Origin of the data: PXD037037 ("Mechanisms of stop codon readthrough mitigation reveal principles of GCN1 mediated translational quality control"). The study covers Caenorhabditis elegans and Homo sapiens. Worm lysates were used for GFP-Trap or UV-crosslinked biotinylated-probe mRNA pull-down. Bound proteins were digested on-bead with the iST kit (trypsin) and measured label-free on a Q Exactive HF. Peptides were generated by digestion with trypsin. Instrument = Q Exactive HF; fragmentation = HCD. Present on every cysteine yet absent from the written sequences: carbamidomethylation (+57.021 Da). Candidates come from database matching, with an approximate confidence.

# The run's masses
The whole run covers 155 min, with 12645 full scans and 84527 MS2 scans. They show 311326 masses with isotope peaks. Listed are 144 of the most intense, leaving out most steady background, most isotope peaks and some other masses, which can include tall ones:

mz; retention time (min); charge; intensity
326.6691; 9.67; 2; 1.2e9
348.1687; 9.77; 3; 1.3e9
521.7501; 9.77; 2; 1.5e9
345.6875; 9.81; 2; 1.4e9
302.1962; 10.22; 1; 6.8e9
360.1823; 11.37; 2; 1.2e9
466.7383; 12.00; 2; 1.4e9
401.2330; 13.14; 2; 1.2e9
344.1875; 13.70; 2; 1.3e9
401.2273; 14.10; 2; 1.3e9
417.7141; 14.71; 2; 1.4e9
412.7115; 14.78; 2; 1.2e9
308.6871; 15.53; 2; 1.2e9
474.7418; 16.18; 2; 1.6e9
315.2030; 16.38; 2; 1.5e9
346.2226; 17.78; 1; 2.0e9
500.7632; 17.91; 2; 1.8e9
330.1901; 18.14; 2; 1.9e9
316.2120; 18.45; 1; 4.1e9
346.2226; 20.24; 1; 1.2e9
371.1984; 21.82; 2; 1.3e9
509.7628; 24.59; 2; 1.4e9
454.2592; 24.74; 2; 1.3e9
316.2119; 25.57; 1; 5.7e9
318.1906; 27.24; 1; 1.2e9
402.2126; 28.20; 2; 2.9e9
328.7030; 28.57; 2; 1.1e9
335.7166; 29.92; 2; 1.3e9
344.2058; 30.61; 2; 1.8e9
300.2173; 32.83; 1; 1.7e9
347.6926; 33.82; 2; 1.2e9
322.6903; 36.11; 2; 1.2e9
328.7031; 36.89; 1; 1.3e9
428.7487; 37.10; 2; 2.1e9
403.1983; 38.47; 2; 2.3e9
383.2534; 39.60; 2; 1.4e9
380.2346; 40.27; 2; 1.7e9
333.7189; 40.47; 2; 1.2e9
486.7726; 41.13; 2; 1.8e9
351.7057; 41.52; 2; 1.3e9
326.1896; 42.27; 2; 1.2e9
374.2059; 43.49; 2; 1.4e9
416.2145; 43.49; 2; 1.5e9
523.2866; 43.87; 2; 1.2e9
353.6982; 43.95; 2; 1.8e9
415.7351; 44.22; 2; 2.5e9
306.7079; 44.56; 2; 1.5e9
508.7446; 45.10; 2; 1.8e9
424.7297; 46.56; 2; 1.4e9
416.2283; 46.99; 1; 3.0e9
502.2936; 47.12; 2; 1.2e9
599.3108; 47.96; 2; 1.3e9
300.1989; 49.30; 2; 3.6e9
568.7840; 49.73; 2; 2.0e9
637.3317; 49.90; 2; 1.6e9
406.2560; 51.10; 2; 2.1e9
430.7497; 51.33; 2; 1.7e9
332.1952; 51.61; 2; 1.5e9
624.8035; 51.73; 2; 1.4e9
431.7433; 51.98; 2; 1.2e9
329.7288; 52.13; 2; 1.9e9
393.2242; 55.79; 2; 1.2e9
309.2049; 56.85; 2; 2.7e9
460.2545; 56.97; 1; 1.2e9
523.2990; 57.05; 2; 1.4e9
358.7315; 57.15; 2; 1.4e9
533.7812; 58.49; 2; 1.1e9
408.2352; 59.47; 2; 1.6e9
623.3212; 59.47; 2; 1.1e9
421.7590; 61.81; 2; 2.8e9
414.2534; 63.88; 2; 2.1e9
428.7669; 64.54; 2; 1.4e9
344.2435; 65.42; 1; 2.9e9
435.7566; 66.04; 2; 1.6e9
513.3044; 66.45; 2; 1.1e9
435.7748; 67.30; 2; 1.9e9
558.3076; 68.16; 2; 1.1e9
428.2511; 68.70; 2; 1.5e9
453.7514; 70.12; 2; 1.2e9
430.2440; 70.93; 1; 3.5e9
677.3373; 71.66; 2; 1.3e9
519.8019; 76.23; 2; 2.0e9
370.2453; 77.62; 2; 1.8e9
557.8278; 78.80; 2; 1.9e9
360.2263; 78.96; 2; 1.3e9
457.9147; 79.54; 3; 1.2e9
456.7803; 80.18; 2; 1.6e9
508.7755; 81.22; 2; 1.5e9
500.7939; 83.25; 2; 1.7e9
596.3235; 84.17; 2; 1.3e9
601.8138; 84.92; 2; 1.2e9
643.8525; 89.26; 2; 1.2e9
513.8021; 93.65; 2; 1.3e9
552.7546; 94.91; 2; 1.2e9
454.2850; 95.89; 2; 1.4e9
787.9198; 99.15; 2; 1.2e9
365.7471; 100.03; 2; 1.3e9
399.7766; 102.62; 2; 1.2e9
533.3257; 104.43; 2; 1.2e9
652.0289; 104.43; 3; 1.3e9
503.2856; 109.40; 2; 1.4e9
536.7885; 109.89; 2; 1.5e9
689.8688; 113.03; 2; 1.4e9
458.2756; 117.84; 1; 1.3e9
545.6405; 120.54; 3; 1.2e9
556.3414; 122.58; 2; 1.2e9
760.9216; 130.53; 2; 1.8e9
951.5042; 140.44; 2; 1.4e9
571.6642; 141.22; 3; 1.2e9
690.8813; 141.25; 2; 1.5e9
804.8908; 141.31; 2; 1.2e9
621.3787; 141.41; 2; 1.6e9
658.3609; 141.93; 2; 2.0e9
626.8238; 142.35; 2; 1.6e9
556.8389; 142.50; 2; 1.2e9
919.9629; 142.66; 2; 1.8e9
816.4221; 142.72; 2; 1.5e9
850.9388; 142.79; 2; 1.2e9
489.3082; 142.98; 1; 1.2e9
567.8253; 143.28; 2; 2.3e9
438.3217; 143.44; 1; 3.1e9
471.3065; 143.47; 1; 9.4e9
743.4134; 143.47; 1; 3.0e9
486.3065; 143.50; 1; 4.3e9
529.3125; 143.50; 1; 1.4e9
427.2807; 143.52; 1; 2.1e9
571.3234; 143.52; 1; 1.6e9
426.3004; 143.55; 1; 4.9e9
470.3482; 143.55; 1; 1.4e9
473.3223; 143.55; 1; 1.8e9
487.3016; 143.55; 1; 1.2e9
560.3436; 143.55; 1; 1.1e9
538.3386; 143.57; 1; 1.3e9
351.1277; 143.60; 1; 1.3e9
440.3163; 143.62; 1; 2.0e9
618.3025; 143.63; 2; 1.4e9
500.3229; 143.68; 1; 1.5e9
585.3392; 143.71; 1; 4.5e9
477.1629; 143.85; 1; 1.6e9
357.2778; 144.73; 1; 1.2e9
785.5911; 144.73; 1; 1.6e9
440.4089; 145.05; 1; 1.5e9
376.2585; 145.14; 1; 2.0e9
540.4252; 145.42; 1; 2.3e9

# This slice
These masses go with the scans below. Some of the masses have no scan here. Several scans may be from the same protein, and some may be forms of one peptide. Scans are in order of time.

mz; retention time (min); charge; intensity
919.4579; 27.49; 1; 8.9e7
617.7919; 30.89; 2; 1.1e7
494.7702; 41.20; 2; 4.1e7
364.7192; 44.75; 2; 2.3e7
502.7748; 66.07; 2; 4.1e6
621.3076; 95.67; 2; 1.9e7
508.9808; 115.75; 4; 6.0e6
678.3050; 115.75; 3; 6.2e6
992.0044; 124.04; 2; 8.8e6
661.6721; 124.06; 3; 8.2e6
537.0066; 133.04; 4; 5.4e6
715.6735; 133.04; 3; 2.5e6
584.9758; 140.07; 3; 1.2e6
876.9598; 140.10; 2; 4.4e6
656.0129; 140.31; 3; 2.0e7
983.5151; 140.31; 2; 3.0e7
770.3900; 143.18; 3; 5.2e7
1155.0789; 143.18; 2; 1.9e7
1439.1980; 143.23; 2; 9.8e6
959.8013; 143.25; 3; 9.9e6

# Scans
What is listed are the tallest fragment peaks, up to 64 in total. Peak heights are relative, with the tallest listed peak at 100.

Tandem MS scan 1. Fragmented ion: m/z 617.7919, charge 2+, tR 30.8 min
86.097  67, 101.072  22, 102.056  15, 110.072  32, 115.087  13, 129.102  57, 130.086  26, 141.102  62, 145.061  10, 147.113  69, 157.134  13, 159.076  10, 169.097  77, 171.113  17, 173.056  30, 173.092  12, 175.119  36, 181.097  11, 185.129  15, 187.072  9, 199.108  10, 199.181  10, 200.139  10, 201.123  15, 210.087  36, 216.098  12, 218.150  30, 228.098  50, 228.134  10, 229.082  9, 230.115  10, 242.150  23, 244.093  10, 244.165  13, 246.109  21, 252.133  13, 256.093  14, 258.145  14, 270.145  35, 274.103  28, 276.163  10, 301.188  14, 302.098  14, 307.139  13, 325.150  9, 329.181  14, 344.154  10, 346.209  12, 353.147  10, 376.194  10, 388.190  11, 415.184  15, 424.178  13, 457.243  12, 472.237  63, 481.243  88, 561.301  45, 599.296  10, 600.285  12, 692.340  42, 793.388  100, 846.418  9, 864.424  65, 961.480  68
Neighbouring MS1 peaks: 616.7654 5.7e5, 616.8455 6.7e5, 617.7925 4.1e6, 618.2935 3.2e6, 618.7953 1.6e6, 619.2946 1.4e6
Interpretation: DGTPATMSQQAK (high)
From: Cytochrome c domain-containing protein (cyc-1, Q18853)
Ion assignments: immonium Q (101.072); y1-H2O (129.102); y1-NH3 (130.086); internal-PA-CO (141.102); a2 (145.061); y1 (147.113); internal-GT (159.076); internal-PA (169.097); internal-TP-CO (171.113); b2 (173.056); internal-AT (173.092); internal-TP-H2O (181.097); internal-TP (199.108); y2-H2O (200.139); y2-NH3 (201.123); internal-SQ (216.098); y2 (218.150); a3 (246.109); internal-TPA-H2O (252.133); b3-H2O (256.093); internal-TPA (270.145); b3 (274.103); y3-NH3 (329.181); internal-SQQ (344.154); y3 (346.209); b4-H2O (353.147); y7-H2O^2 (388.190); b5-H2O (424.178); y4-NH3 (457.243); y9-H2O^2 (472.237); y9^2 (481.243); y5 (561.301); y6 (692.340); y7 (793.388); y8-H2O (846.418); y8 (864.424); y9 (961.480)

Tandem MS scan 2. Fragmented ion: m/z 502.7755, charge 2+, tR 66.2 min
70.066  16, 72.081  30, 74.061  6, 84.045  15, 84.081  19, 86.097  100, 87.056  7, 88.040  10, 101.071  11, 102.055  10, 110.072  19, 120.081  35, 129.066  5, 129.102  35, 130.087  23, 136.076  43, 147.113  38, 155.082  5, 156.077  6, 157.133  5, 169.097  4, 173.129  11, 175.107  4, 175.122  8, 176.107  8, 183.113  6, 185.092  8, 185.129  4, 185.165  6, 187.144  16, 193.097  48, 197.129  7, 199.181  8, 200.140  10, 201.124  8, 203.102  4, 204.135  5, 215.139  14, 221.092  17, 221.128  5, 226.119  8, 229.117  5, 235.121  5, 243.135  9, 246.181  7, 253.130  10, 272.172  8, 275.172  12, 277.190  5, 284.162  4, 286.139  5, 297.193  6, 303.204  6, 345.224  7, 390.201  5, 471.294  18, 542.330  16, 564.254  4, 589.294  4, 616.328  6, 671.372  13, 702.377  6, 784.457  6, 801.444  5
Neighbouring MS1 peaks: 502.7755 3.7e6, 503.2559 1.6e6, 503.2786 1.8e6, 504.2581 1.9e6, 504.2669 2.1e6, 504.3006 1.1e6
Interpretation: GYLEAPAGVK (high)
From: Cytochrome c domain-containing protein (cyc-1, Q18853)
Ion assignments: immonium P (70.066); immonium V (72.081); immonium E-H2O (84.045); immonium K-NH3 (84.081); immonium L/I (86.097); internal-AG-CO (101.071); immonium E (102.055); internal-AG (129.066); y1-H2O (129.102); y1-NH3 (130.087); immonium Y (136.076); y1 (147.113); internal-AP (169.097); a2 (193.097); internal-LE-CO (215.139); b2 (221.092); internal-PAG (226.119); internal-LE (243.135); y2 (246.181); y3 (303.204); y5 (471.294); y6 (542.330); y7 (671.372); y8 (784.457)

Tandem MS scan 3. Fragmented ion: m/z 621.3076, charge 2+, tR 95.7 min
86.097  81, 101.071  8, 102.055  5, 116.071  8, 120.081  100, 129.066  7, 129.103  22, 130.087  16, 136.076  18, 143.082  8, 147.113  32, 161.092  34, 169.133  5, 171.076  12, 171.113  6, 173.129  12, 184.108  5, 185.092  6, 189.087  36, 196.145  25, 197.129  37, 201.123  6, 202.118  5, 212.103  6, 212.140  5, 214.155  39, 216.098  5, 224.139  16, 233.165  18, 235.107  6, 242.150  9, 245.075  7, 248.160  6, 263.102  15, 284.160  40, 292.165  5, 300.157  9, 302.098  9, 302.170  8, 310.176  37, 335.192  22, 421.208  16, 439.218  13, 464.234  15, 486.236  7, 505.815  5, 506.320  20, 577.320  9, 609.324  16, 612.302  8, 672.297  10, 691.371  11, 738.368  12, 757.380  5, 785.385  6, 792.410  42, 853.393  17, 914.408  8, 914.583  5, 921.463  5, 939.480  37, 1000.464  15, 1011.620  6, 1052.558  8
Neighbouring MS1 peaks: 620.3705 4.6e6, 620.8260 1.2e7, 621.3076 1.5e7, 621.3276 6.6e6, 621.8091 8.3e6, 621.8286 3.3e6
Interpretation: QLFDEGIEYK (high)
From: Cytochrome c domain-containing protein (cyc-1, Q18853)
Ion assignments: immonium L/I (86.097); a1 (101.071); immonium E (102.055); immonium F (120.081); y1-H2O (129.103); y1-NH3 (130.087); immonium Y (136.076); y1 (147.113); internal-GI (171.113); a2 (214.155); b2-H2O (224.139); internal-FD-CO (235.107); b2 (242.150); internal-DE (245.075); internal-FD (263.102); y2-H2O (292.165); internal-EGI (300.157); internal-DEG (302.098); y2 (310.176); y3-H2O (421.208); y3 (439.218); b4-H2O (486.236); y5 (609.324); p-H2O^2 (612.302); b6-H2O (672.297); y6 (738.368); b7-H2O (785.385); y7 (853.393); y8 (1000.464)

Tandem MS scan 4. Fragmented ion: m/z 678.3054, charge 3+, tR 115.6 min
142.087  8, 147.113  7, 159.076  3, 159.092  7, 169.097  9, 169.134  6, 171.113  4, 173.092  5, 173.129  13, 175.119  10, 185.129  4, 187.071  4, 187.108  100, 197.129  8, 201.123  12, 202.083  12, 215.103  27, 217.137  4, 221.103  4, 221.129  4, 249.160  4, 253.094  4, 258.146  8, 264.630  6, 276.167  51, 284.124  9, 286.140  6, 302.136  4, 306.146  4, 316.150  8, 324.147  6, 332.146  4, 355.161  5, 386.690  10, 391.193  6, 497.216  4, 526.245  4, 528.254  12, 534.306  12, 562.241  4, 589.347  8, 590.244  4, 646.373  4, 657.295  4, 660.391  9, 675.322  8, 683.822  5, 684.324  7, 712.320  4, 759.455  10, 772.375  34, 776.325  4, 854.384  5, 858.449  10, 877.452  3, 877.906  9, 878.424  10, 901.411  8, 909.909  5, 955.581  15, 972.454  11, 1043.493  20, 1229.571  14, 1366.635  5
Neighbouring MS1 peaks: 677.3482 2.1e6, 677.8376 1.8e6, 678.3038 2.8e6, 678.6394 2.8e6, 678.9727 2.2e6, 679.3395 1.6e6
Interpretation: DVSAFM(ox)HWAAEPFHDTR (high)
From: Cytochrome c domain-containing protein (cyc-1, Q18853)
Ion assignments: internal-SA (159.076); immonium W (159.092); y1 (175.119); a2 (187.108); b2 (215.103); internal-HD (253.094); internal-VSA (258.146); y4^2 (264.630); y2 (276.167); b3-H2O (284.124); b3 (302.136); internal-SAF (306.146); internal-HW (324.147); b4-H2O (355.161); y6^2 (386.690); y3 (391.193); internal-PFHD (497.216); y4 (528.254); y5 (675.322); y11^2 (683.822); y11^2+i (684.324); y6 (772.375); y15-CH4SO^2 (877.906); y7 (901.411); y15^2 (909.909); y8 (972.454); y9 (1043.493); y10 (1229.571); y11 (1366.635)

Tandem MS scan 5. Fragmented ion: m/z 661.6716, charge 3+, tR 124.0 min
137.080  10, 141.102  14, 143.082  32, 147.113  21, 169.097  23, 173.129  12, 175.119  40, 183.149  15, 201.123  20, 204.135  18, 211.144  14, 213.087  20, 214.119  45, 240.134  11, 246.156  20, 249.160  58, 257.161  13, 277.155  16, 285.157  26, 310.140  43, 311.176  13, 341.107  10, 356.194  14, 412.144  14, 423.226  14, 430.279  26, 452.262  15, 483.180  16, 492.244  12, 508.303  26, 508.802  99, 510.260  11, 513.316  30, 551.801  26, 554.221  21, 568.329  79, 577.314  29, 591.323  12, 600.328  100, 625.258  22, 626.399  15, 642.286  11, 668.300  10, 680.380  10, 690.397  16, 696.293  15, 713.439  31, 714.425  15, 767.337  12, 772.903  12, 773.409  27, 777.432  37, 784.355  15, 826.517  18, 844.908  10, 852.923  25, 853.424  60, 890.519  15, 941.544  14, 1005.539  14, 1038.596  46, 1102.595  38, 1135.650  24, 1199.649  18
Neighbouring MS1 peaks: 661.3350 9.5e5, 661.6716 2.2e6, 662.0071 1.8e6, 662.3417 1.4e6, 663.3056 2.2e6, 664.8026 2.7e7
Interpretation: AAAAANN(deam)GAAPPDLSLM(ox)ALAR (medium); else AAAAAN(deam)NGAAPPDLSLM(ox)ALAR (very low)
From: Cytochrome c domain-containing protein (cyc-1, Q18853)
Ion assignments (first sequence): b2 (143.082); y1 (175.119); b3 (214.119); internal-AAP (240.134); y2 (246.156); a4 (257.161); b4 (285.157); internal-PPD (310.140); b5 (356.194); internal-PPDL (423.226); y4 (430.279); internal-PPDLS (510.260); y5-CH4SO (513.316); y10^2 (551.801); y11-CH4SO^2 (568.329); y5 (577.314); y11-H2O^2 (591.323); y11^2 (600.328); b8-NH3 (625.258); y6-CH4SO (626.399); b8 (642.286); y6 (690.397); b9-NH3 (696.293); b10-NH3 (767.337); y7 (777.432); b10 (784.355); y8-CH4SO (826.517); y8 (890.519); y9-CH4SO (941.544); y9 (1005.539); y10-CH4SO (1038.596); y10 (1102.595); y11-CH4SO (1135.650); y11 (1199.649)

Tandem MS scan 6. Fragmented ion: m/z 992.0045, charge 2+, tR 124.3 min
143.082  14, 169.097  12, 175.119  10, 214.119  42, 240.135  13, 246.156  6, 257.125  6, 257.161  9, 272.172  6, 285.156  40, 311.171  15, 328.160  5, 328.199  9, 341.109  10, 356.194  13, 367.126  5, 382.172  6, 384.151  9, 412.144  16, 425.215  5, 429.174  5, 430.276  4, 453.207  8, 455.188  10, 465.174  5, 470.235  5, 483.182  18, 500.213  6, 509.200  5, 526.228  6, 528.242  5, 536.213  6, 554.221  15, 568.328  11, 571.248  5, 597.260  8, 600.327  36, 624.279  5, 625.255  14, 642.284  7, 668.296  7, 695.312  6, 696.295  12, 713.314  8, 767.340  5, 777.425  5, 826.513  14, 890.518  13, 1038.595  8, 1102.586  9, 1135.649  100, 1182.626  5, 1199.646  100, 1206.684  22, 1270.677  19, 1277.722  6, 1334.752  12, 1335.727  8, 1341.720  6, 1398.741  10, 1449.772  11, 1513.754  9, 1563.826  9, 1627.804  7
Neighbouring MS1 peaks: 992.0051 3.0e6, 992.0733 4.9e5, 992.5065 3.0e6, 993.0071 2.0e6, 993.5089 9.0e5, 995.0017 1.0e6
Interpretation: AAAAANN(deam)GAAPPDLSLM(ox)ALAR (high)
From: Cytochrome c domain-containing protein (cyc-1, Q18853)
Ion assignments: b2 (143.082); internal-AP (169.097); y1 (175.119); b3 (214.119); internal-AAP (240.135); y2 (246.156); internal-AAN (257.125); a4 (257.161); b4 (285.156); internal-AAAN (328.160); a5 (328.199); b5 (356.194); y4 (430.276); b6-NH3 (453.207); b6 (470.235); y11-CH4SO^2 (568.328); y11^2 (600.327); b8-H2O (624.279); b8-NH3 (625.255); b8 (642.284); b9-H2O (695.312); b9-NH3 (696.295); y7 (777.425); y8-CH4SO (826.513); y8 (890.518); y10-CH4SO (1038.595); y10 (1102.586); y11-CH4SO (1135.649); y11-NH3 (1182.626); y11 (1199.646); y12-CH4SO (1206.684); y12 (1270.677); y13-CH4SO (1277.722); y14-CH4SO (1334.752); y13 (1341.720); y14 (1398.741); y15-CH4SO (1449.772); y16 (1627.804)

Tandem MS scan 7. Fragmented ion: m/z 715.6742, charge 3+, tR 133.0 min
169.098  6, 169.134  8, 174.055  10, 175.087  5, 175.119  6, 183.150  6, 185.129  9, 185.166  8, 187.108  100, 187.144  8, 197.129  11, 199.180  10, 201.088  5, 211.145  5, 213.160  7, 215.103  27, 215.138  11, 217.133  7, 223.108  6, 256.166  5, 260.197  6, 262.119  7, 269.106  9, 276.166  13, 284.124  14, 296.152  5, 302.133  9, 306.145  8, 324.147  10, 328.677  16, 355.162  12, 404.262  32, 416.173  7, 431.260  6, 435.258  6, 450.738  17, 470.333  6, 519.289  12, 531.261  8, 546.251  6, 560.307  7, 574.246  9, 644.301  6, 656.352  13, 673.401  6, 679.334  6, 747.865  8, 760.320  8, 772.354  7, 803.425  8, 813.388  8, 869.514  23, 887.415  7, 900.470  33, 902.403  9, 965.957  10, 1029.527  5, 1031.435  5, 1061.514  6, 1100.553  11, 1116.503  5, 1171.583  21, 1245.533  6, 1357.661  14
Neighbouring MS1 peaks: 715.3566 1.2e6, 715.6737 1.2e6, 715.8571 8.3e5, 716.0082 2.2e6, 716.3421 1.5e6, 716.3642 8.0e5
Compared with scan 4, the neutral mass is about 112.11 Da heavier. Recurring here: that scan's b2 and b3. Shifted by that mass, divided by the ion's charge: scan 4's y15^2 to 965.957 (y16^2 here).
Interpretation: DVSAFMHWAAEPFHDTRK (high)
From: Cytochrome c domain-containing protein (cyc-1, Q18853)
Ion assignments: a2 (187.108); internal-AE (201.088); b2 (215.103); internal-MH (269.106); b3-H2O (284.124); internal-HW-CO (296.152); b3 (302.133); internal-SAF (306.145); internal-HW (324.147); y5^2 (328.677); b4-H2O (355.162); y3 (404.262); internal-FMH (416.173); y7^2 (450.738); y4 (519.289); y16^3 (644.301); y5 (656.352); y11^2 (679.334); y12^2 (747.865); y6 (803.425); y13^2 (813.388); y7 (900.470); y16^2 (965.957); y8 (1029.527); y9 (1100.553); b10 (1116.503); y10 (1171.583); b11 (1245.533); y11 (1357.661)

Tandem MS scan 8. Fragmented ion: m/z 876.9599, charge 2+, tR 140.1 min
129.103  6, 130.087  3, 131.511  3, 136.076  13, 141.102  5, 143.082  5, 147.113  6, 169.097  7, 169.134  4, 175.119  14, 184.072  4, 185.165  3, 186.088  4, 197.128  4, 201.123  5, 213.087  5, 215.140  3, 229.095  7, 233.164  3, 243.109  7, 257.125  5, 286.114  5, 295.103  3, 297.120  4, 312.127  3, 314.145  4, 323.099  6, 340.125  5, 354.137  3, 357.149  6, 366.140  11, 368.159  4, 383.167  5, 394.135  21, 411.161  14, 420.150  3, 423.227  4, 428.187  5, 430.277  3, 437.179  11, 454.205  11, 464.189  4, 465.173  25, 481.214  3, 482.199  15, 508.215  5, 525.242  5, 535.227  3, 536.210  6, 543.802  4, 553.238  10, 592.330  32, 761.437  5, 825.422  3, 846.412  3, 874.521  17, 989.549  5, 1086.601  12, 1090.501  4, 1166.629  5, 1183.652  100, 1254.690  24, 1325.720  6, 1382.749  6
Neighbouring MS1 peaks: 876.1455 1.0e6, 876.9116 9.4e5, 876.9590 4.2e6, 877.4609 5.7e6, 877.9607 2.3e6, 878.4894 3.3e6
Against scan 6, the neutral mass is about 230.09 Da lighter. Recurring here: that scan's b2, y1 and y4.
Interpretation: AANNGAAPPDLSLMALAR (high)
From: Cytochrome c domain-containing protein (cyc-1, Q18853)
Ion assignments: internal-AP-CO (141.102); b2 (143.082); internal-AP (169.097); y1 (175.119); internal-AN (186.088); internal-LS (201.123); internal-PD (213.087); internal-NN (229.095); internal-NGA (243.109); b3 (257.125); internal-NNG (286.114); internal-NGAA (314.145); b5-NH3 (411.161); internal-PPDL (423.227); b5 (428.187); y4 (430.277); b6-H2O (481.214); b6-NH3 (482.199); y10^2 (543.802); b7-NH3 (553.238); y11^2 (592.330); y7 (761.437); y8 (874.521); y9 (989.549); y10 (1086.601); y11-NH3 (1166.629); y11 (1183.652); y12 (1254.690); y13 (1325.720); y14 (1382.749)

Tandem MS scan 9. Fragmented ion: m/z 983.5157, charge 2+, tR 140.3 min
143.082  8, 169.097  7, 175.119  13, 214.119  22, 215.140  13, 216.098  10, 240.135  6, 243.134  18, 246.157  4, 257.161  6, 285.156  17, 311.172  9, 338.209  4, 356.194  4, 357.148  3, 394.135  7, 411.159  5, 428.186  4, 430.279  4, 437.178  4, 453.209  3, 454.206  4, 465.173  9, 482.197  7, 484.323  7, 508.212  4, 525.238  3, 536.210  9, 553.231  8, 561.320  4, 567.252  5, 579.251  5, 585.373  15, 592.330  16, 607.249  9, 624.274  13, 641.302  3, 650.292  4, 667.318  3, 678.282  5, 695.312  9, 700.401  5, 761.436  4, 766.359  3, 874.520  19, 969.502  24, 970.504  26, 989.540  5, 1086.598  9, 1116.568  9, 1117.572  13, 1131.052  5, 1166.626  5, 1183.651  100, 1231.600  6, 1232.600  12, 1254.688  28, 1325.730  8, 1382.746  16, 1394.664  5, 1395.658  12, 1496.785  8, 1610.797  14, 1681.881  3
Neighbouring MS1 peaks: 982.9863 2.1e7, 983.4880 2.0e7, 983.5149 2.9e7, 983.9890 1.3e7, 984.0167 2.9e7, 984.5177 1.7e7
Against scan 8, the neutral mass is about 213.11 Da heavier. Recurring here: that scan's y8, y9, y10, y11, y11^2, y12, y13 and y14. Moved by the same mass: that scan's b5 to 641.302 (b8 here).
Interpretation: AAAAANNGAAPPDLSLMALAR (high)
From: Cytochrome c domain-containing protein (cyc-1, Q18853)
Ion assignments: b2 (143.082); internal-AP (169.097); y1 (175.119); b3 (214.119); internal-AAP (240.135); y2 (246.157); a4 (257.161); b4 (285.156); b5 (356.194); y4 (430.279); b6-NH3 (453.209); y5 (561.320); b7-NH3 (567.252); y11^2 (592.330); b8-NH3 (624.274); b8 (641.302); b9-NH3 (695.312); y7 (761.436); y8 (874.520); y9 (989.540); y10 (1086.598); y11-NH3 (1166.626); y11 (1183.651); y12 (1254.688); y13 (1325.730); y14 (1382.746); y15 (1496.785); y17 (1681.881)

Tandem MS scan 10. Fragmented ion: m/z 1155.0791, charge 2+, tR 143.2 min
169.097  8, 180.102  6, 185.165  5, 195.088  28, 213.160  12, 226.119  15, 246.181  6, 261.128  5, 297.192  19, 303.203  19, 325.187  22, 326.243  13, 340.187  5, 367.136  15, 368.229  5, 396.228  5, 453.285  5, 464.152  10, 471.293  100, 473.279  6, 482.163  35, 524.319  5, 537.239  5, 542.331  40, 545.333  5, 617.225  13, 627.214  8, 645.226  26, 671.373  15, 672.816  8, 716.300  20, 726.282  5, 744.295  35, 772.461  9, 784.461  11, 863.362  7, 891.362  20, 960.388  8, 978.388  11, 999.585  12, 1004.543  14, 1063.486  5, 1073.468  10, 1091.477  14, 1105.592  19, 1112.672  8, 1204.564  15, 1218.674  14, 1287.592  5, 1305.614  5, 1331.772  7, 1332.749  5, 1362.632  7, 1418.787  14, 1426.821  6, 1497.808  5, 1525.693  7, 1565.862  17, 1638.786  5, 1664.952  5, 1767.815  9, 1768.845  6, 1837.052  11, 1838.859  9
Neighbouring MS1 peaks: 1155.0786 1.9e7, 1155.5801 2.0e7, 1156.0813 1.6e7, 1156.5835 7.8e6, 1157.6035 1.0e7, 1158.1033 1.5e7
Compared with scan 2, the neutral mass is about 1304.61 Da heavier. Recurring here: that scan's y2, y3, y5, y6, y7 and y8. Shifted by that mass: that scan's b2 to 1525.693 (b14 here).
Interpretation: HGGDDYVFSLLTGYLEAPAGVK (high)
From: Cytochrome c domain-containing protein (cyc-1, Q18853)
Ion assignments: internal-AP (169.097); b2 (195.088); internal-PAG (226.119); y2 (246.181); y3 (303.203); internal-PAGV (325.187); b4 (367.136); b5-H2O (464.152); y5 (471.293); b5 (482.163); y6 (542.331); b6-H2O (627.214); b6 (645.226); y7 (671.373); b13-H2O^2 (672.816); a7 (716.300); b7-H2O (726.282); b7 (744.295); y8 (784.461); b8 (891.362); b9-H2O (960.388); b9 (978.388); y10 (1004.543); a10 (1063.486); b10-H2O (1073.468); b10 (1091.477); y11 (1105.592); b11 (1204.564); y12 (1218.674); b12-H2O (1287.592); b12 (1305.614); b13 (1362.632); y14 (1418.787); b14 (1525.693); y15 (1565.862); b15 (1638.786); b16 (1767.815); b17 (1838.859)

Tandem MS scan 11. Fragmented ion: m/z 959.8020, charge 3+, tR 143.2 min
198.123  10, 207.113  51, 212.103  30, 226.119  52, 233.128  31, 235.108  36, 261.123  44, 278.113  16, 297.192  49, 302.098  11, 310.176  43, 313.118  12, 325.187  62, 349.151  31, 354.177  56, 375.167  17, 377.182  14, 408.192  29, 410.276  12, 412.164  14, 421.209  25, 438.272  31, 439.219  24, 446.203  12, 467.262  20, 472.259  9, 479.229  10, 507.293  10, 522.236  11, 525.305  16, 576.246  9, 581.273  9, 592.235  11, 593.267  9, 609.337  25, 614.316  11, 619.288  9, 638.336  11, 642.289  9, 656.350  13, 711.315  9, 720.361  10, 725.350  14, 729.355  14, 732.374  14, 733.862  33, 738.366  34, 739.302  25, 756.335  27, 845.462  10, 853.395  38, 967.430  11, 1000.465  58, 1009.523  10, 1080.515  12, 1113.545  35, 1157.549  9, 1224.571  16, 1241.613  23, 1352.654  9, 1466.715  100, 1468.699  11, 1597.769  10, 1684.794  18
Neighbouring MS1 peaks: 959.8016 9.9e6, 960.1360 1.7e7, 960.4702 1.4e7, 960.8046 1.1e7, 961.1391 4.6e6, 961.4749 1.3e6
Against scan 3, this peptide measures about 1635.78 Da heavier. Shared peaks include scan 3's y2, y3, y6 and y8.
Interpretation: AYNPYFPGGIISMPQQLFDEGIEYK (high)
From: Cytochrome c domain-containing protein (cyc-1, Q18853)
Ion assignments: internal-PQ-CO (198.123); a2 (207.113); internal-NP (212.103); internal-PQ (226.119); internal-PY-CO (233.128); b2 (235.108); internal-PY (261.123); internal-YN (278.113); internal-DEG (302.098); y2 (310.176); internal-PGGI (325.187); b3 (349.151); internal-PQQ (354.177); internal-YNP (375.167); internal-PYF (408.192); y3-H2O (421.209); internal-PGGII (438.272); y3 (439.219); b4 (446.203); internal-PQQL (467.262); internal-NPYF (522.236); internal-PGGIIS (525.305); b5-NH3 (592.235); internal-PYFPGG (619.288); y6-H2O (720.361); y12-NH3^2 (725.350); internal-PQQLFD (729.355); y12^2 (733.862); y6 (738.366); b6-NH3 (739.302); b6 (756.335); b7 (853.395); b9 (967.430); y8 (1000.465); b10 (1080.515); y9 (1113.545); y10-NH3 (1224.571); y10 (1241.613); y12 (1466.715); y13 (1597.769); y14 (1684.794)

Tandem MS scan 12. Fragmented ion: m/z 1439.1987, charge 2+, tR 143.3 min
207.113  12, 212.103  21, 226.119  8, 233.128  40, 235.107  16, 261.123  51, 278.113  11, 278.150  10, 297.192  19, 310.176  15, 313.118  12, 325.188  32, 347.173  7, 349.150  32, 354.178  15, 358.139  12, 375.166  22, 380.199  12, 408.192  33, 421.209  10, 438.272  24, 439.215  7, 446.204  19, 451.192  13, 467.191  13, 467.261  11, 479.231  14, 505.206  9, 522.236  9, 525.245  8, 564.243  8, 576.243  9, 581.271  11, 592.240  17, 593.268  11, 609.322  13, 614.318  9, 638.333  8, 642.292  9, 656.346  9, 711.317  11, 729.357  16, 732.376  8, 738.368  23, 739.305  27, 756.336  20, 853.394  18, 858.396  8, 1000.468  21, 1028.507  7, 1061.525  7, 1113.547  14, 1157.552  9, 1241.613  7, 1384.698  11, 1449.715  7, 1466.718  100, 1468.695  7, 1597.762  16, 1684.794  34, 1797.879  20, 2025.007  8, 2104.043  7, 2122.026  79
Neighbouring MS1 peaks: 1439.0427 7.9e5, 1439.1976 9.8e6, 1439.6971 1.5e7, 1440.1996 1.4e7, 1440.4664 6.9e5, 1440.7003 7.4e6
Same neutral mass as scan 11, in a different charge state and at about the same time. The peaks in common include scan 11's y3, y6, y8, y9, y10, y12, y13 and y14.
Interpretation: AYNPYFPGGIISMPQQLFDEGIEYK (high)
From: Cytochrome c domain-containing protein (cyc-1, Q18853)
Ion assignments: a2 (207.113); internal-NP (212.103); internal-PQ (226.119); internal-PY-CO (233.128); b2 (235.107); internal-PY (261.123); internal-YN (278.113); y2 (310.176); internal-PGGI (325.188); b3 (349.150); internal-PQQ (354.178); internal-YNP (375.166); internal-PYF (408.192); y3-H2O (421.209); internal-PGGII (438.272); y3 (439.215); b4 (446.204); internal-PQQL (467.261); internal-NPYF (522.236); b5-NH3 (592.240); y5 (609.322); internal-PQQLFD (729.357); y6 (738.368); b6-NH3 (739.305); b6 (756.336); b7 (853.394); y8 (1000.468); y19^2 (1061.525); y9 (1113.547); y10 (1241.613); y12-NH3 (1449.715); y12 (1466.718); y13 (1597.762); y14 (1684.794); y15 (1797.879); b18 (2025.007); y19-H2O (2104.043); y19 (2122.026)

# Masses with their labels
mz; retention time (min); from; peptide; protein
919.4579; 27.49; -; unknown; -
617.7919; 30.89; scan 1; DGTPATMSQQAK; cyc-1
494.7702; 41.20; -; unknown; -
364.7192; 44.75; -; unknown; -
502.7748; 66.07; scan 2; GYLEAPAGVK; cyc-1
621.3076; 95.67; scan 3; QLFDEGIEYK; cyc-1
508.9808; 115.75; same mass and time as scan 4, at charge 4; DVSAFM(ox)HWAAEPFHDTR; cyc-1
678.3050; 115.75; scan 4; DVSAFM(ox)HWAAEPFHDTR; cyc-1
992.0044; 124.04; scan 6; AAAAANN(deam)GAAPPDLSLM(ox)ALAR; cyc-1
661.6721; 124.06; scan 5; AAAAANN(deam)GAAPPDLSLM(ox)ALAR (site uncertain); cyc-1
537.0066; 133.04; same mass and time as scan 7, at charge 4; DVSAFMHWAAEPFHDTRK; cyc-1
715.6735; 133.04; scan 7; DVSAFMHWAAEPFHDTRK; cyc-1
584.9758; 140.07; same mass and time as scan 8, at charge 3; AANNGAAPPDLSLMALAR; cyc-1
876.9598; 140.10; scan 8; AANNGAAPPDLSLMALAR; cyc-1
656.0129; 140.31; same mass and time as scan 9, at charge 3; AAAAANNGAAPPDLSLMALAR; cyc-1
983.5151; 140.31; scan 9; AAAAANNGAAPPDLSLMALAR; cyc-1
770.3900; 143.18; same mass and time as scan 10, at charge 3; HGGDDYVFSLLTGYLEAPAGVK; cyc-1
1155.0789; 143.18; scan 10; HGGDDYVFSLLTGYLEAPAGVK; cyc-1
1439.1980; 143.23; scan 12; AYNPYFPGGIISMPQQLFDEGIEYK; cyc-1
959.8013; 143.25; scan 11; AYNPYFPGGIISMPQQLFDEGIEYK; cyc-1

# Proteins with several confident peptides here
- Scans 1, 2, 3, 4, 5, 6, 7, 8, 9, 10, 11 and 12: 9 peptides of Cytochrome c domain-containing protein (cyc-1, Q18853). These scans cover residues 136-178 and 184-238 of its 285 residues.